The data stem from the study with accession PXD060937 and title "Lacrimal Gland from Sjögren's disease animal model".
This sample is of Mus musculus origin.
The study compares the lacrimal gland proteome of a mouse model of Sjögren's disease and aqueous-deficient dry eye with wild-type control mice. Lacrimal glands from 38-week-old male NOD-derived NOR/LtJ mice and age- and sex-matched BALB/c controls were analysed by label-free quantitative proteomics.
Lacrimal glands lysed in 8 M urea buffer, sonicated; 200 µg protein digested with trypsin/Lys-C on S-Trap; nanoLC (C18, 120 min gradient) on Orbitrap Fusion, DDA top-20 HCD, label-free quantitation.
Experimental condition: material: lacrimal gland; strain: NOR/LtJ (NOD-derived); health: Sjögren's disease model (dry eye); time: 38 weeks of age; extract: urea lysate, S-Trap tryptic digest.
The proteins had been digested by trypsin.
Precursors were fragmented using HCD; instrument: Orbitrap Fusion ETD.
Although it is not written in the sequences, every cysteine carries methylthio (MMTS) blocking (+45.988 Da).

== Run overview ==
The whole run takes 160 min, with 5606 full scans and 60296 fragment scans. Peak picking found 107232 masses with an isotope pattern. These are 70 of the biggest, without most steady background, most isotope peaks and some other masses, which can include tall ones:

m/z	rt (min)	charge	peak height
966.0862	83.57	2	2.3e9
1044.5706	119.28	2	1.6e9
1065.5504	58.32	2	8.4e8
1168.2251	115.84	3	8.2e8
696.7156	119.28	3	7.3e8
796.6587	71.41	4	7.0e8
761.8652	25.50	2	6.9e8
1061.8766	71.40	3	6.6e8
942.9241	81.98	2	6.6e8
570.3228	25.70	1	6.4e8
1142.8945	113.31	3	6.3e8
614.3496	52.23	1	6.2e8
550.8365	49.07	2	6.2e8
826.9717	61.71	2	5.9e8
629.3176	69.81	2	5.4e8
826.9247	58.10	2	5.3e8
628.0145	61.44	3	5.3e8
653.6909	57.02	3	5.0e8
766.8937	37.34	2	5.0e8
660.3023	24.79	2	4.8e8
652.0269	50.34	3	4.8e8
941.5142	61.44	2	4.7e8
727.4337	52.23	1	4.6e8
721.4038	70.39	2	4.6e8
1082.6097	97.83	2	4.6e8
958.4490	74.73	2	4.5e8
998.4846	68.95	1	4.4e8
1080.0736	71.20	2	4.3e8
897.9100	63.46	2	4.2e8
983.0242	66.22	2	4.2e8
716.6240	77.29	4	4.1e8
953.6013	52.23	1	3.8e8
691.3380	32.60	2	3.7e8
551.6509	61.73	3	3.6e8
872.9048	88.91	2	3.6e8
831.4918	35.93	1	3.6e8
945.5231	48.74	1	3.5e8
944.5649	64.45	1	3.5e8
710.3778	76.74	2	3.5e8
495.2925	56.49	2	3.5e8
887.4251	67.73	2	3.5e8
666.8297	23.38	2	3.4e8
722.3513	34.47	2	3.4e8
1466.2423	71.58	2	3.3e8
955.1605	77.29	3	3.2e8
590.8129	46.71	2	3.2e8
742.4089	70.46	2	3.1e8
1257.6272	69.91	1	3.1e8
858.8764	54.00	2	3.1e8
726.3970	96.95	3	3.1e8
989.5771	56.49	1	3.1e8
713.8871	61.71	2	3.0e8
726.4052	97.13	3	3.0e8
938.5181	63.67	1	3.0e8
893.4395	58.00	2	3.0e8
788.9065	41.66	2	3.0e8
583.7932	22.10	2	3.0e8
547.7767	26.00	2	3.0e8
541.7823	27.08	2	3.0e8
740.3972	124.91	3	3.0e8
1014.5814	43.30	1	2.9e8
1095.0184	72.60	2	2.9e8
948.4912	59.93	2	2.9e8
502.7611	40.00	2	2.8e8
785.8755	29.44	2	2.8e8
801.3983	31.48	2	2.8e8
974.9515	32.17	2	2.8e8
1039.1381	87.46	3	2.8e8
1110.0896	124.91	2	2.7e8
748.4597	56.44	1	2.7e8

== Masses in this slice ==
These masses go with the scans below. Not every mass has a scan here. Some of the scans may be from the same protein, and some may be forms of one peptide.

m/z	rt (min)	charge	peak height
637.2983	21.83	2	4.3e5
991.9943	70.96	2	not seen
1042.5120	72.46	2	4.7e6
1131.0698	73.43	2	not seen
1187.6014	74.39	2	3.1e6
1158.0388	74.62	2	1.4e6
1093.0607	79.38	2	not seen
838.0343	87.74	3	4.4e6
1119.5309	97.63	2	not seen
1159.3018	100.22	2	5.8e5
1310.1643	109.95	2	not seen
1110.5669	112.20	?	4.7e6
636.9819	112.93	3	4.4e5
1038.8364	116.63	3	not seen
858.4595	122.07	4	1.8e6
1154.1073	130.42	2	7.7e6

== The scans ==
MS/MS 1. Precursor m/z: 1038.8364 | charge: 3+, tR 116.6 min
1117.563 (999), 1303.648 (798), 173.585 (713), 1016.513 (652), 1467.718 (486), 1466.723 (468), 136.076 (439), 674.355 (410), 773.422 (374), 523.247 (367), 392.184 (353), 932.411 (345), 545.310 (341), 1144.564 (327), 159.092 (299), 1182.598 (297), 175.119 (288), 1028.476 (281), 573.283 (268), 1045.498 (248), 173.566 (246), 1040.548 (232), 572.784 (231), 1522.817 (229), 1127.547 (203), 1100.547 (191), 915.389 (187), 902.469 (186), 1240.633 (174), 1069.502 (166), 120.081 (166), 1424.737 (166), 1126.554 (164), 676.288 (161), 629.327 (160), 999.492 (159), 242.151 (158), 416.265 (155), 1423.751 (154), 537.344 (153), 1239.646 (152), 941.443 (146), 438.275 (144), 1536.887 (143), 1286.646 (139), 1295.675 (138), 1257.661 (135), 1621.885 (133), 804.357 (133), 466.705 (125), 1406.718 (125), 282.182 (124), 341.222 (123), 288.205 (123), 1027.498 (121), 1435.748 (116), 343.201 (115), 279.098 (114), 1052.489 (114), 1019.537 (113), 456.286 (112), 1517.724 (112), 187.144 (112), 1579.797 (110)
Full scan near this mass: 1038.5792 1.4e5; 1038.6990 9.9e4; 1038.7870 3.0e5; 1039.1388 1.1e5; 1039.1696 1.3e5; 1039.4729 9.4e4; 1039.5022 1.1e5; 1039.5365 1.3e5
Possible sequences: {"QPSCTLQQLVLYDIYWTNEVEEQLR": "99%"}
Matched peaks: imm Y at 136.076, imm W at 159.092, y1 at 175.119, internal-LQ at 242.151, internal-YD at 279.098, y2 at 288.205, internal-QLV at 341.222, internal-TLQ at 343.201, internal-LYD at 392.184, y3 at 416.265, y4 at 545.310, y5 at 674.355, b6 at 676.288, y6 at 773.422, b7 at 804.357, y7 at 902.469, b8-NH3 at 915.389, b8 at 932.411, y8-NH3 at 999.492, y8 at 1016.513, b9-NH3 at 1028.476, b9 at 1045.498, y9-NH3 at 1100.547, y9 at 1117.563, b10-H2O at 1126.554, b10-NH3 at 1127.547, b10 at 1144.564, b11-H2O at 1239.646, b11-NH3 at 1240.633, b11 at 1257.661, y10 at 1303.648, y11 at 1466.723, y11+i at 1467.718, b13-H2O at 1517.724, y12 at 1579.797

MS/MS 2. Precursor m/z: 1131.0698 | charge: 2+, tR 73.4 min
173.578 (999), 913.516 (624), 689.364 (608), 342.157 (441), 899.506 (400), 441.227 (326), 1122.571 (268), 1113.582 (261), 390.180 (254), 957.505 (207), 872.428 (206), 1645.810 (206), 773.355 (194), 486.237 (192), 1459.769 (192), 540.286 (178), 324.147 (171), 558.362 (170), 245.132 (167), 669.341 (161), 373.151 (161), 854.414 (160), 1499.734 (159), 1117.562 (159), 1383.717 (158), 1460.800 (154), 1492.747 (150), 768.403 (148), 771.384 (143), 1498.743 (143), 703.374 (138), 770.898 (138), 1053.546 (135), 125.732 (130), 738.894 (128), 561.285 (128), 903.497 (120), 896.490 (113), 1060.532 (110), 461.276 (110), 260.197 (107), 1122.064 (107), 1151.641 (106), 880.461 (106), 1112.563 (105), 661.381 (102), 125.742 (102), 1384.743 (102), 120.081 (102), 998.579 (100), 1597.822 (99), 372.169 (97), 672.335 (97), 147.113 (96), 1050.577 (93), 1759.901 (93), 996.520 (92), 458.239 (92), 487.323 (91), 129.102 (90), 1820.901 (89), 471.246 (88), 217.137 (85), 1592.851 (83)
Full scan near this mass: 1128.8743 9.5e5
Possible sequences: {"QNFLLFDMTTHPLTNNNIK": "99%"}
Matched peaks: imm F at 120.081, y1-H2O at 129.102, y1 at 147.113, y2 at 260.197, b3-H2O at 372.169, b3-NH3 at 373.151, b3 at 390.180, b4-NH3 at 486.237, y6 at 703.374, b13-NH3^2 at 771.384, y8-NH3 at 896.490, y8 at 913.516, y9 at 1050.577, prec-H2O^2 at 1122.064, prec-NH3^2 at 1122.571, y12 at 1383.717, y13 at 1498.743, y13+i at 1499.734, y14 at 1645.810
Apparently also in the isolation window: GFHVVEVTYDDVPIPNSPFK [z=2] - b3 at 342.157, b4 at 441.227, b6 at 669.341, y6 at 689.364, y8 at 899.506, y9 at 998.579, y13 at 1492.747

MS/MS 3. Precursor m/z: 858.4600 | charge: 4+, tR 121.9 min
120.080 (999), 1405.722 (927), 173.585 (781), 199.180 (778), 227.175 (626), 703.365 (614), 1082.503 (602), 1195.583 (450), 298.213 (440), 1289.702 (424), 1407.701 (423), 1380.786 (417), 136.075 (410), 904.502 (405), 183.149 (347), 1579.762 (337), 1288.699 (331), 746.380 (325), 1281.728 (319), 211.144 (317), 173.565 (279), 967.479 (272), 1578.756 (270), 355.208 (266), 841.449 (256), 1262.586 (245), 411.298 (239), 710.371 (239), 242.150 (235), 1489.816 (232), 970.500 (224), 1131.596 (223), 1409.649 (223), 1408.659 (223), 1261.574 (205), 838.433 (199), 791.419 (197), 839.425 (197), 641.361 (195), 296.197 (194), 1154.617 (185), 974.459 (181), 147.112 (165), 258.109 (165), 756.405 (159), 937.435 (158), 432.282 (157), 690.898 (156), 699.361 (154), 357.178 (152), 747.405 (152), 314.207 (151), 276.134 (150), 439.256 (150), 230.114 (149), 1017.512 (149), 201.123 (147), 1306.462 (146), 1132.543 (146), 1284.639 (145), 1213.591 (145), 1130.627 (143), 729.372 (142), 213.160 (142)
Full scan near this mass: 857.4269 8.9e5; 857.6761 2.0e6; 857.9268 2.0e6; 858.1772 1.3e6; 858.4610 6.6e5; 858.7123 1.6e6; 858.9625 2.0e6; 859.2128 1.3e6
Possible sequences: {"LLALIYLAHASDVLENAFAPLLDEQYDLATK": "90%"}
Matched peaks: imm F at 120.080, imm Y at 136.075, y1 at 147.112, internal-PL-CO at 183.149, a2 at 199.180, internal-PL at 211.144, internal-VL at 213.160, b2 at 227.175, internal-EQ-CO at 230.114, internal-EQ at 258.109, b3 at 298.213, internal-LEN at 357.178, b4 at 411.298, y4 at 432.282, internal-PLLD at 439.256, b12^2 at 641.361, b13^2 at 690.898, y12^2 at 703.365, y6 at 710.371, y7 at 838.433, y15-NH3^2 at 839.425, b17^2 at 904.502, y8 at 967.479, y18-NH3^2 at 1017.512, y9 at 1082.503, y10 at 1195.583, b12 at 1281.728, b24-NH3^2 at 1288.699, b13 at 1380.786, y12 at 1405.722

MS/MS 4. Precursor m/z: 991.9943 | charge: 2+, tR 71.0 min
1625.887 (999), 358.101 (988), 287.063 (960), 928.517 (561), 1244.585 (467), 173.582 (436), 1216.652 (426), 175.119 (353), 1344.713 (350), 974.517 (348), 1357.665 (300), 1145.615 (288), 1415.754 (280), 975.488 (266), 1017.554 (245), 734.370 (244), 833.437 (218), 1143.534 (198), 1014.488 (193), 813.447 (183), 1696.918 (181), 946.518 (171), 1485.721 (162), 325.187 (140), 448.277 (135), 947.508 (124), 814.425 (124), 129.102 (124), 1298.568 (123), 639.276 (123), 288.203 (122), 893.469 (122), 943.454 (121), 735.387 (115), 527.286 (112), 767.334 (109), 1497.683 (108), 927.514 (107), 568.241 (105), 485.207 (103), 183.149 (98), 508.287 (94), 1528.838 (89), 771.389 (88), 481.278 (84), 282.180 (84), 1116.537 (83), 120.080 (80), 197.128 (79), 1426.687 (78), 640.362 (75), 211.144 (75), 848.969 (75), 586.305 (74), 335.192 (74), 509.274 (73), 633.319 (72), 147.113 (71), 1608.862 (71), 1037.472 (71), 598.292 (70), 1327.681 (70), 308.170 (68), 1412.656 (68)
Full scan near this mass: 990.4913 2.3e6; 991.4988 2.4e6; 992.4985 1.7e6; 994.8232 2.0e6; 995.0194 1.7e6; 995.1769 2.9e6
Possible sequences: {"CHAPLAQAQALVTSELER": "99%"}
Matched peaks: y1 at 175.119, internal-PL-CO at 183.149, internal-PL at 211.144, internal-APL at 282.180, b2 at 287.063, b3 at 358.101, internal-PLAQA at 481.278, b5 at 568.241, y5 at 633.319, b6 at 639.276, y6 at 734.370, b7 at 767.334, y15^2 at 813.447, y7 at 833.437, y16^2 at 848.969, y8-H2O at 928.517, y8 at 946.518, y9 at 1017.554, b10 at 1037.472, y10 at 1145.615, y11 at 1216.652, y12-NH3 at 1327.681, y12 at 1344.713, y13 at 1415.754, y14 at 1528.838, y15-NH3 at 1608.862, y15 at 1625.887, y16 at 1696.918
Apparently also in the isolation window: SSEPVQLTEAETEYFVR [z=2] - y7 at 943.454, y8 at 1014.488, y9 at 1143.534, y10 at 1244.585, y11 at 1357.665, y12 at 1485.721

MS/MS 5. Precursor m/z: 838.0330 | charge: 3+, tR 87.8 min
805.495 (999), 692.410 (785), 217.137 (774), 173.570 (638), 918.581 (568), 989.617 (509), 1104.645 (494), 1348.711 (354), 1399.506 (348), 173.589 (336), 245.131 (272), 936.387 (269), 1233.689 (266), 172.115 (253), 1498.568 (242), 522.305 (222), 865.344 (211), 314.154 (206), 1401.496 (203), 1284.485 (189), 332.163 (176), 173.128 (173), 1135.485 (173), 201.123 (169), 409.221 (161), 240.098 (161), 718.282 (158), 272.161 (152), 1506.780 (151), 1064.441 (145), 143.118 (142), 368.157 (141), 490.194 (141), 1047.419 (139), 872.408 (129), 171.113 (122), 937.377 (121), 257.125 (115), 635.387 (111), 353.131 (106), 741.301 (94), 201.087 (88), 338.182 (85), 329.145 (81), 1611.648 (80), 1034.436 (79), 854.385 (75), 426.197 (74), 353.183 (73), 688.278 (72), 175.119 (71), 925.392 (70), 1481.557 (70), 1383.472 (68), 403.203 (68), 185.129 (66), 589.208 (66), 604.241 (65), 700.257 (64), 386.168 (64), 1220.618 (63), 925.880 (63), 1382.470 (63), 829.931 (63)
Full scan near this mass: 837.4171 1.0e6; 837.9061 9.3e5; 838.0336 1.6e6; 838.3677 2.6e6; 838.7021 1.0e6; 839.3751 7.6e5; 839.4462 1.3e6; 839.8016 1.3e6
Possible sequences: {"MLSLAEQQLVDCAQAFNNHGCK": "99%"}
Matched peaks: a2 at 217.137, b2 at 245.131, internal-SLA at 272.161, b3-H2O at 314.154, internal-AEQ at 329.145, b3 at 332.163, y3 at 353.131, internal-EQQ-H2O at 368.157, internal-EQQ at 386.168, y4 at 490.194, y5 at 604.241, y12^2 at 700.257, y6 at 718.282, y7 at 865.344, y16-H2O^2 at 925.392, y16-NH3^2 at 925.880, y8 at 936.387, y18^2 at 1034.436, y9-NH3 at 1047.419, y9 at 1064.441, y10 at 1135.485, y11 at 1284.485, y12-NH3 at 1382.470, y12-NH3+i at 1383.472, y12 at 1399.506, y13-NH3 at 1481.557, y13 at 1498.568, y14 at 1611.648
Apparently also in the isolation window: GLGTDEDAIIGILAYR [z=2] - b2 at 171.113, y1 at 175.119, y2 at 338.182, y3 at 409.221, y4 at 522.305, y5 at 635.387, b7 at 688.278, y6 at 692.410, y7 at 805.495, b9 at 872.408, y8 at 918.581, y9 at 989.617, y10 at 1104.645, y11 at 1233.689, y12 at 1348.711, y14 at 1506.780

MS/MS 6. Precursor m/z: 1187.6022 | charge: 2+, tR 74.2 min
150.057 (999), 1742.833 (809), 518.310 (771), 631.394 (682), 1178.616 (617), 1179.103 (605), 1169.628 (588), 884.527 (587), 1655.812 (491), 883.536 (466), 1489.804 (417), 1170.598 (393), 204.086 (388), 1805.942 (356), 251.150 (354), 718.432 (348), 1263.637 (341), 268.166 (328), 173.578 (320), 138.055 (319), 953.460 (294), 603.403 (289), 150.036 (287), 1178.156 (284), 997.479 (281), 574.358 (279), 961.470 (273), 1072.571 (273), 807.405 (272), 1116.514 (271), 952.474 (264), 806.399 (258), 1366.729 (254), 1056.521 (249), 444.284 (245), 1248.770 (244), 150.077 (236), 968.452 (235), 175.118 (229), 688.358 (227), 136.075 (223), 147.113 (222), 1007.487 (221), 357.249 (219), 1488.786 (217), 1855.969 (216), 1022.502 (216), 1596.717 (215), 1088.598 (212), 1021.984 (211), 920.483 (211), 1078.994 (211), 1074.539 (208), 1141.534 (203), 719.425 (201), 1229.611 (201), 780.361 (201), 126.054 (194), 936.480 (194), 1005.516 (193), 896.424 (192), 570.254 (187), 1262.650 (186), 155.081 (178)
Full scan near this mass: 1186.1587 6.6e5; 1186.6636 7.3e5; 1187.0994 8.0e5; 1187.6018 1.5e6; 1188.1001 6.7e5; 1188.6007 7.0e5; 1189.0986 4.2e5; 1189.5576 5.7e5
Possible sequences: {"GPLLHISPAEELYFGSIESGEK picked at isotope +1": "90%"}
Matched peaks: imm Y at 136.075, y1 at 147.113, b2 at 155.081, b3 at 268.166, b5 at 518.310, a6 at 603.403, b6 at 631.394, b7 at 718.432, y8 at 806.399, y8+i at 807.405, y9 at 953.460, y10 at 1116.514, y11 at 1229.611, y15 at 1655.812, y16 at 1742.833

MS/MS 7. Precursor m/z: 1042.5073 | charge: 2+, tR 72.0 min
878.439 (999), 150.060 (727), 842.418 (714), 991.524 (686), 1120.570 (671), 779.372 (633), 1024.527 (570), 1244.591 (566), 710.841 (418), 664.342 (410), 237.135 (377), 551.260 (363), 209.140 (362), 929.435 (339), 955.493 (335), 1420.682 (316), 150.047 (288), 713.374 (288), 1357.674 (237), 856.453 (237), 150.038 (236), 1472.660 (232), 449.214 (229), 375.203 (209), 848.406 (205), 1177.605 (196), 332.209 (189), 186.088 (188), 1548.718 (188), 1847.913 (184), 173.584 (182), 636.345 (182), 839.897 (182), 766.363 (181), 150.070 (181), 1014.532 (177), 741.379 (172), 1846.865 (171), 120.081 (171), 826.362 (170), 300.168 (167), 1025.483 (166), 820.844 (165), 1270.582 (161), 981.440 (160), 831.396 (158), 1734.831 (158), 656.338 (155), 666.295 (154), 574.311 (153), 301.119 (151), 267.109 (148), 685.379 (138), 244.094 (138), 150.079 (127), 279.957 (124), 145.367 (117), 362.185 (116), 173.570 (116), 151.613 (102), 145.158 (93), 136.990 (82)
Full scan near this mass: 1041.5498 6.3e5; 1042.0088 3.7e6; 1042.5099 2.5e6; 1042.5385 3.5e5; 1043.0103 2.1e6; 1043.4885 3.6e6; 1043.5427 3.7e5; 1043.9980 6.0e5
Possible sequences: {"HVIN[+0.9840]FDLPSDIEEYVHR": "50%"}
Matched peaks: imm F at 120.081, a2 at 209.140, b2 at 237.135, b3-H2O at 332.209, y4 at 574.311, b9 at 1024.527, y10 at 1244.591, y11 at 1357.674, y14 at 1734.831, y15 at 1847.913

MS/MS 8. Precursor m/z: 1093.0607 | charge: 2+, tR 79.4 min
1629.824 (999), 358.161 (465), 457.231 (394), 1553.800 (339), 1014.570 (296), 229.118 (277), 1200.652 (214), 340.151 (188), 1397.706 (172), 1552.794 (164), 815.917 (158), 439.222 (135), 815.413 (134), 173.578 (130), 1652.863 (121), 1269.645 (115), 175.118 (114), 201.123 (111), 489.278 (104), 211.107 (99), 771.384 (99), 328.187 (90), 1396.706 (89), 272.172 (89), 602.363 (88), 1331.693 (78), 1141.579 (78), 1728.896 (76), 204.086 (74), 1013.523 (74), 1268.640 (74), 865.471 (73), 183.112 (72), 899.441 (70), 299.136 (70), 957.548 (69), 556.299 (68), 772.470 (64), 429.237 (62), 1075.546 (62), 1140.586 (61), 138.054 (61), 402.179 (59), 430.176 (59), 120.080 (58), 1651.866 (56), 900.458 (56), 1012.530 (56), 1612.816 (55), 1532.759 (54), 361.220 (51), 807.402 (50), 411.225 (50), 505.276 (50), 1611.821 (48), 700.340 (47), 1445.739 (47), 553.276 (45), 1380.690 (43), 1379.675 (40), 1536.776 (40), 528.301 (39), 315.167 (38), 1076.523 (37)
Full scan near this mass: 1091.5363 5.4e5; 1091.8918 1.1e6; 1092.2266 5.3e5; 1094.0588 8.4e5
Possible sequences: {"EVEVVPSNMWGGQGLLGASVR": "99%"}
Matched peaks: y1 at 175.118, a2 at 201.123, b2-H2O at 211.107, b2 at 229.118, internal-PSN at 299.136, internal-GASV at 315.167, internal-VEV at 328.187, b3-H2O at 340.151, b3 at 358.161, y3 at 361.220, a4 at 429.237, internal-PSNM at 430.176, b4-H2O at 439.222, b4 at 457.231, y5 at 489.278, a5 at 528.301, b5 at 556.299, y6 at 602.363, y8 at 772.470, y16^2 at 815.413, y16^2+i at 815.917, y10 at 957.548, y11 at 1014.570, y12 at 1200.652, y13 at 1331.693, y14 at 1445.739, y15 at 1532.759, y16-H2O at 1611.821, y16-H2O+i at 1612.816, y16 at 1629.824, y17 at 1728.896
Apparently also in the isolation window: FANSLVGVQQQLQAFNTYR [z=2] - y4 at 553.276, y5 at 700.340, y6 at 771.384, y7 at 899.441, y9 at 1140.586, y10 at 1268.640, y11 at 1396.706, y13 at 1552.794, y14 at 1651.866

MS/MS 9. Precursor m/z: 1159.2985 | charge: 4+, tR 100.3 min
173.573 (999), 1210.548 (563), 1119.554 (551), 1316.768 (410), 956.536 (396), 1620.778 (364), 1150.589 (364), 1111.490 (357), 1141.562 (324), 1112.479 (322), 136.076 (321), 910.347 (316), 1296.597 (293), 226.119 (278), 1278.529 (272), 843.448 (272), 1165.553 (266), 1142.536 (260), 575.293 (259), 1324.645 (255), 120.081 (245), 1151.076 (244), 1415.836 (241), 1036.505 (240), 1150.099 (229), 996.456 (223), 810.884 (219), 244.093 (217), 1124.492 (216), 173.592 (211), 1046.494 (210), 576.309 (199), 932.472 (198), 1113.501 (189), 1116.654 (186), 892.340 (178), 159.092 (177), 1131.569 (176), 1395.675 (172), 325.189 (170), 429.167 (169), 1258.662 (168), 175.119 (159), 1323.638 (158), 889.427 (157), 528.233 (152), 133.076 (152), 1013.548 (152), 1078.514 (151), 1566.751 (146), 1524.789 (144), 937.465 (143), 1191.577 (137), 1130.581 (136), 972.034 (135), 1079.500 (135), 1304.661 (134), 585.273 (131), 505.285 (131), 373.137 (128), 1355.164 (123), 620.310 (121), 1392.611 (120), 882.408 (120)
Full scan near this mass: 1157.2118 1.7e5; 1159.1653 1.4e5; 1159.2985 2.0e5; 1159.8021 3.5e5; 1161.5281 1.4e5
Possible sequences: {"NEELGQLYQDQEVPKPEYWGGYILYPQVMEFWQGQTNR picked at isotope +1": "85%"}
Matched peaks: imm F at 120.081, imm Y at 136.076, imm W at 159.092, y1 at 175.119, b2 at 244.093, internal-PQV at 325.189, b3 at 373.137, y5 at 575.293, internal-PQVME at 585.273, y13^2 at 810.884, y7 at 889.427, y8 at 1036.505, y17-NH3^2 at 1078.514, y9 at 1165.553, y10 at 1296.597, y11 at 1395.675, y13 at 1620.778

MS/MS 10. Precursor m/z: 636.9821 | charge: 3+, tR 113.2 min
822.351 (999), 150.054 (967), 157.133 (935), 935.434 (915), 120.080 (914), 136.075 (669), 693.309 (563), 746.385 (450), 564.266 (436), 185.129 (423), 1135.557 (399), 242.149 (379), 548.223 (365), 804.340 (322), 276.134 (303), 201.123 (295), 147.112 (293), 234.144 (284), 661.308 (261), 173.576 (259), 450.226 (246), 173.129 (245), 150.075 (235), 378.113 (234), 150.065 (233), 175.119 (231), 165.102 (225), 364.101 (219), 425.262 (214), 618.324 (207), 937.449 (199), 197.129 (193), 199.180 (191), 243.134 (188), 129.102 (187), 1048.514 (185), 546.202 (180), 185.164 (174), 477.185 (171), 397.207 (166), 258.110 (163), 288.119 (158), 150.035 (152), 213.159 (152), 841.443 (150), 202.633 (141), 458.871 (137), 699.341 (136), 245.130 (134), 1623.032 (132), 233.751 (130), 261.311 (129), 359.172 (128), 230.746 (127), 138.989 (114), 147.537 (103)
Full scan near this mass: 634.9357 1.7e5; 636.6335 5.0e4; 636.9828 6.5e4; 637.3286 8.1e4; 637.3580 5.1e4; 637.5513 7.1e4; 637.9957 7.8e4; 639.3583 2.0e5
Possible sequences: {"AIVDCIISIIEENSESK": "99%"}
Matched peaks: y1-H2O at 129.102, y1 at 147.112, a2 at 157.133, b2 at 185.129, y2 at 234.144, internal-VDC at 364.101, y4 at 450.226, internal-IVDC at 477.185, b5 at 548.223, y5 at 564.266, b6 at 661.308, y6 at 693.309, y7-H2O at 804.340, y7 at 822.351, y8 at 935.434, y9 at 1048.514, y10 at 1135.557

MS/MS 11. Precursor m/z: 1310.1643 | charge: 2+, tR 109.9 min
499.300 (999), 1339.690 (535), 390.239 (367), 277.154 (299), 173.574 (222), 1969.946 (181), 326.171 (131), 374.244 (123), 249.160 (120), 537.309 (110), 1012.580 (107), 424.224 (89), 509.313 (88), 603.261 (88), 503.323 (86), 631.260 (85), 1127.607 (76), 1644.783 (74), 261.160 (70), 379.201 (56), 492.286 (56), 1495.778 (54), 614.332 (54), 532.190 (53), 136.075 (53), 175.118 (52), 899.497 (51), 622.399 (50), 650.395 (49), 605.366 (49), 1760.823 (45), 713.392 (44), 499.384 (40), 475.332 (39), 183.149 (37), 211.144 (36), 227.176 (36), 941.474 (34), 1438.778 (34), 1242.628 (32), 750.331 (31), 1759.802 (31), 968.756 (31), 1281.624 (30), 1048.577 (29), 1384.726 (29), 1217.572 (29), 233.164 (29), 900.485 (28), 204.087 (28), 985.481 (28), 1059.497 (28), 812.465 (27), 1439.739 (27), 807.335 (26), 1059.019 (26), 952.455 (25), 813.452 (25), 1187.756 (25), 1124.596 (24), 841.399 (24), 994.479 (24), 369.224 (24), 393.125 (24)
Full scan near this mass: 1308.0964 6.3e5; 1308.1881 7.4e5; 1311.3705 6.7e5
Possible sequences: {"LYILFPLDCGVPDN[+0.9840]LSVVDPNIR": "99%"}
Matched peaks: imm Y at 136.075, y1 at 175.118, internal-PL-CO at 183.149, internal-PL at 211.144, internal-IL at 227.176, internal-LF-CO at 233.164, a2 at 249.160, internal-LF at 261.160, b2 at 277.154, internal-PLD at 326.171, internal-ILF at 374.244, b3 at 390.239, a4 at 475.332, y4 at 499.300, b4 at 503.323, internal-PLDCG at 532.190, internal-YILF at 537.309, y5 at 614.332, a5 at 622.399, internal-PLDCGV at 631.260, b5 at 650.395, y6 at 713.392, y7 at 812.465, y8 at 899.497, y18^2 at 985.481, y9 at 1012.580, y19^2 at 1059.019, y10 at 1127.607, y11 at 1242.628, y12 at 1339.690, y13 at 1438.778, y14 at 1495.778, y15 at 1644.783, y16 at 1759.802, y18 at 1969.946

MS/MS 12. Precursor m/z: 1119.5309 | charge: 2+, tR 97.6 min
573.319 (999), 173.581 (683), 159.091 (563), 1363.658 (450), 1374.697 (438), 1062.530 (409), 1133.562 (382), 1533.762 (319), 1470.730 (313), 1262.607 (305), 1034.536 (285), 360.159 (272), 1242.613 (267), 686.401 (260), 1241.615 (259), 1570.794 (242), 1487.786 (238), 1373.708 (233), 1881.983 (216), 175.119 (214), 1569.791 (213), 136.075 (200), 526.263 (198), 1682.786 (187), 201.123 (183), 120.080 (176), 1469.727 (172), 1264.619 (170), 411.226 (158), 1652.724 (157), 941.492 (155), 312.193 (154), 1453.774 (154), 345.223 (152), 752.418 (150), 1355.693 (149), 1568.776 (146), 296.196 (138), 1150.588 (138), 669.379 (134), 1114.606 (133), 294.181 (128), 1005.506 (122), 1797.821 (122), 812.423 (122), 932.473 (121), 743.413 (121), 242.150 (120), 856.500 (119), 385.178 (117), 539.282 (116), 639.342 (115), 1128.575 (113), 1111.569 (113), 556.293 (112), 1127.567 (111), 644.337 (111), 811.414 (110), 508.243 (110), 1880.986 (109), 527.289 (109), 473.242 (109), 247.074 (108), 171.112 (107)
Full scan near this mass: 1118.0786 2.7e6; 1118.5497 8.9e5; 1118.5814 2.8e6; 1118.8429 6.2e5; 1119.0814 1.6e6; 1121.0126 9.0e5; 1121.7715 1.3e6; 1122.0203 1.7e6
Possible sequences: {"LSLQNCGLTEAGCGILPGMLR": "99%"}
Matched peaks: y1 at 175.119, b2 at 201.123, b3-H2O at 296.196, b5-NH3 at 539.282, y5-NH3 at 556.293, y5 at 573.319, y6-NH3 at 669.379, y6 at 686.401, y8 at 856.500, y9 at 1005.506, y10 at 1062.530, y11 at 1133.562, y12 at 1262.607, y13 at 1363.658, y15 at 1533.762

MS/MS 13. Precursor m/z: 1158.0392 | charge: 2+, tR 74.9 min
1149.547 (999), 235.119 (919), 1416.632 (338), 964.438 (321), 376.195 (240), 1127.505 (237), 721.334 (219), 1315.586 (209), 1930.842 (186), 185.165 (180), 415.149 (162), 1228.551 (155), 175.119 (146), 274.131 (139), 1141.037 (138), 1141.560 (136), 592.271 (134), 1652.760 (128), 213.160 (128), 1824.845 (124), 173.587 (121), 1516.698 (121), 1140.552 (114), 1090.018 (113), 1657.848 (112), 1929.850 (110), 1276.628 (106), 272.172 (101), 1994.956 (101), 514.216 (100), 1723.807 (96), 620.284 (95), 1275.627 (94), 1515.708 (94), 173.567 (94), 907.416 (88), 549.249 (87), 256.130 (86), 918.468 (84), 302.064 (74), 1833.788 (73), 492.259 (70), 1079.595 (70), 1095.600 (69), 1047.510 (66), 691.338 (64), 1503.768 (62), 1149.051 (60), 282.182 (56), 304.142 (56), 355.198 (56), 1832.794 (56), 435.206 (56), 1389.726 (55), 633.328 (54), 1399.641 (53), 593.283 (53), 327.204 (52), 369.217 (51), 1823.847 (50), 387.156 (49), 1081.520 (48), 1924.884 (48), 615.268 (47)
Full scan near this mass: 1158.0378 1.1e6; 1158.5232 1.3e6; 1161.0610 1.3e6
Possible sequences: {"HPSAVTACNLDLENLVTDSNR": "99%"}
Matched peaks: y1 at 175.119, b2 at 235.119, internal-PSA at 256.130, b3-H2O at 304.142, internal-NLV at 327.204, internal-PSAV at 355.198, y3 at 376.195, b5 at 492.259, y5 at 592.271, y6 at 691.338, y8 at 918.468, y9 at 1047.510, prec-H2O^2 at 1149.051, y11 at 1275.627, y11+i at 1276.628, b16 at 1723.807, y16 at 1823.847

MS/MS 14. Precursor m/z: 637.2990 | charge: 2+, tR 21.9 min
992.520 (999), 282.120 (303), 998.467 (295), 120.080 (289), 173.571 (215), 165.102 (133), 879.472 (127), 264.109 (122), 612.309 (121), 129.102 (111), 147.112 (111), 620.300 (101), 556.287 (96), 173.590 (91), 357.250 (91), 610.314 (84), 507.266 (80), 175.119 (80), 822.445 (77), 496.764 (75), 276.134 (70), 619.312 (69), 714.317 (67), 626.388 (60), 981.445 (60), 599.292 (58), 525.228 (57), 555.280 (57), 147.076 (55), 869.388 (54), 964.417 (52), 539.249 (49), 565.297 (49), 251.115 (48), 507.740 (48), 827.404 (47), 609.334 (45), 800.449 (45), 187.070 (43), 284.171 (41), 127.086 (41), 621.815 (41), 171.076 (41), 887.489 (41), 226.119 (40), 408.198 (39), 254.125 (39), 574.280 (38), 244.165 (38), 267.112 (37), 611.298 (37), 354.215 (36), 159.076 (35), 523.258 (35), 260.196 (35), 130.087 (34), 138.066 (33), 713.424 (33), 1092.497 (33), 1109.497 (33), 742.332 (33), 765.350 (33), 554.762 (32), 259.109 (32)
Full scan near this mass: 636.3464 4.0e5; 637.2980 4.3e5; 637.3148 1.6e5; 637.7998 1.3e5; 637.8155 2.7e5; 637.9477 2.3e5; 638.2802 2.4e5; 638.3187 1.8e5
Possible sequences: {"FQGNLDNNSHK": "99%"}
Matched peaks: imm F at 120.080, y1-H2O at 129.102, y1-NH3 at 130.087, y1 at 147.112, b2-NH3 at 259.109, b2 at 276.134, y2 at 284.171, y10-H2O^2 at 554.762, y5 at 599.292, y6 at 714.317, y7 at 827.404, y9-NH3 at 981.445, y9 at 998.467

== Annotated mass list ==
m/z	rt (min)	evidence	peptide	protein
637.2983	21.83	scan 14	FQGNLDNNSHK	Mfge8
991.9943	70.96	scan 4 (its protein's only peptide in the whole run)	CHAPLAQAQALVTSELER	Fam136a (rests on one peptide)
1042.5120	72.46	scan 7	HVIN[+0.9840]FDLPSDIEEYVHR (uncertain)	Ddx3x (or a close relative), if the peptide is right
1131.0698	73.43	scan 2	QNFLLFDMTTHPLTNNNIK	Golph3
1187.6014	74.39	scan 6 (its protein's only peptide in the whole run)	GPLLHISPAEELYFGSIESGEK picked at isotope +1	Mospd2 (rests on one peptide)
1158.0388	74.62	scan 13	HPSAVTACNLDLENLVTDSNR	Copg1
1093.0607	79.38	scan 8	EVEVVPSNMWGGQGLLGASVR	Gorasp1
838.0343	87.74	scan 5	MLSLAEQQLVDCAQAFNNHGCK	Ctsh
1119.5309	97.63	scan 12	LSLQNCGLTEAGCGILPGMLR	Rnh1
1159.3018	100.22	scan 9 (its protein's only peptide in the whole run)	NEELGQLYQDQEVPKPEYWGGYILYPQVMEFWQGQTNR picked at isotope +1	Pnpo (rests on one peptide)
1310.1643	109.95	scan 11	LYILFPLDCGVPDN[+0.9840]LSVVDPNIR	Sting1
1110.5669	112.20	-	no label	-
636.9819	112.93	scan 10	AIVDCIISIIEENSESK	Copg1
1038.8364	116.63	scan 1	QPSCTLQQLVLYDIYWTNEVEEQLR	Rnh1
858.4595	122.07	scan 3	LLALIYLAHASDVLENAFAPLLDEQYDLATK	Golph3
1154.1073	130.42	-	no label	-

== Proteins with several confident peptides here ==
- Scans 1 and 12: 2 peptides of Ribonuclease inhibitor (Rnh1, Q91VI7). These scans cover residues 85-105 and 419-443 of its 456 residues.
- Scans 2 and 3: 2 peptides of Golgi phosphoprotein 3 (Golph3, Q9CRA5). These scans cover residues 192-210 and 236-266 of its 298 residues.
- Scans 10 and 13: 2 peptides of Coatomer subunit gamma-1 (Copg1, Q9QZE5). These scans cover residues 318-338 and 416-432 of its 874 residues.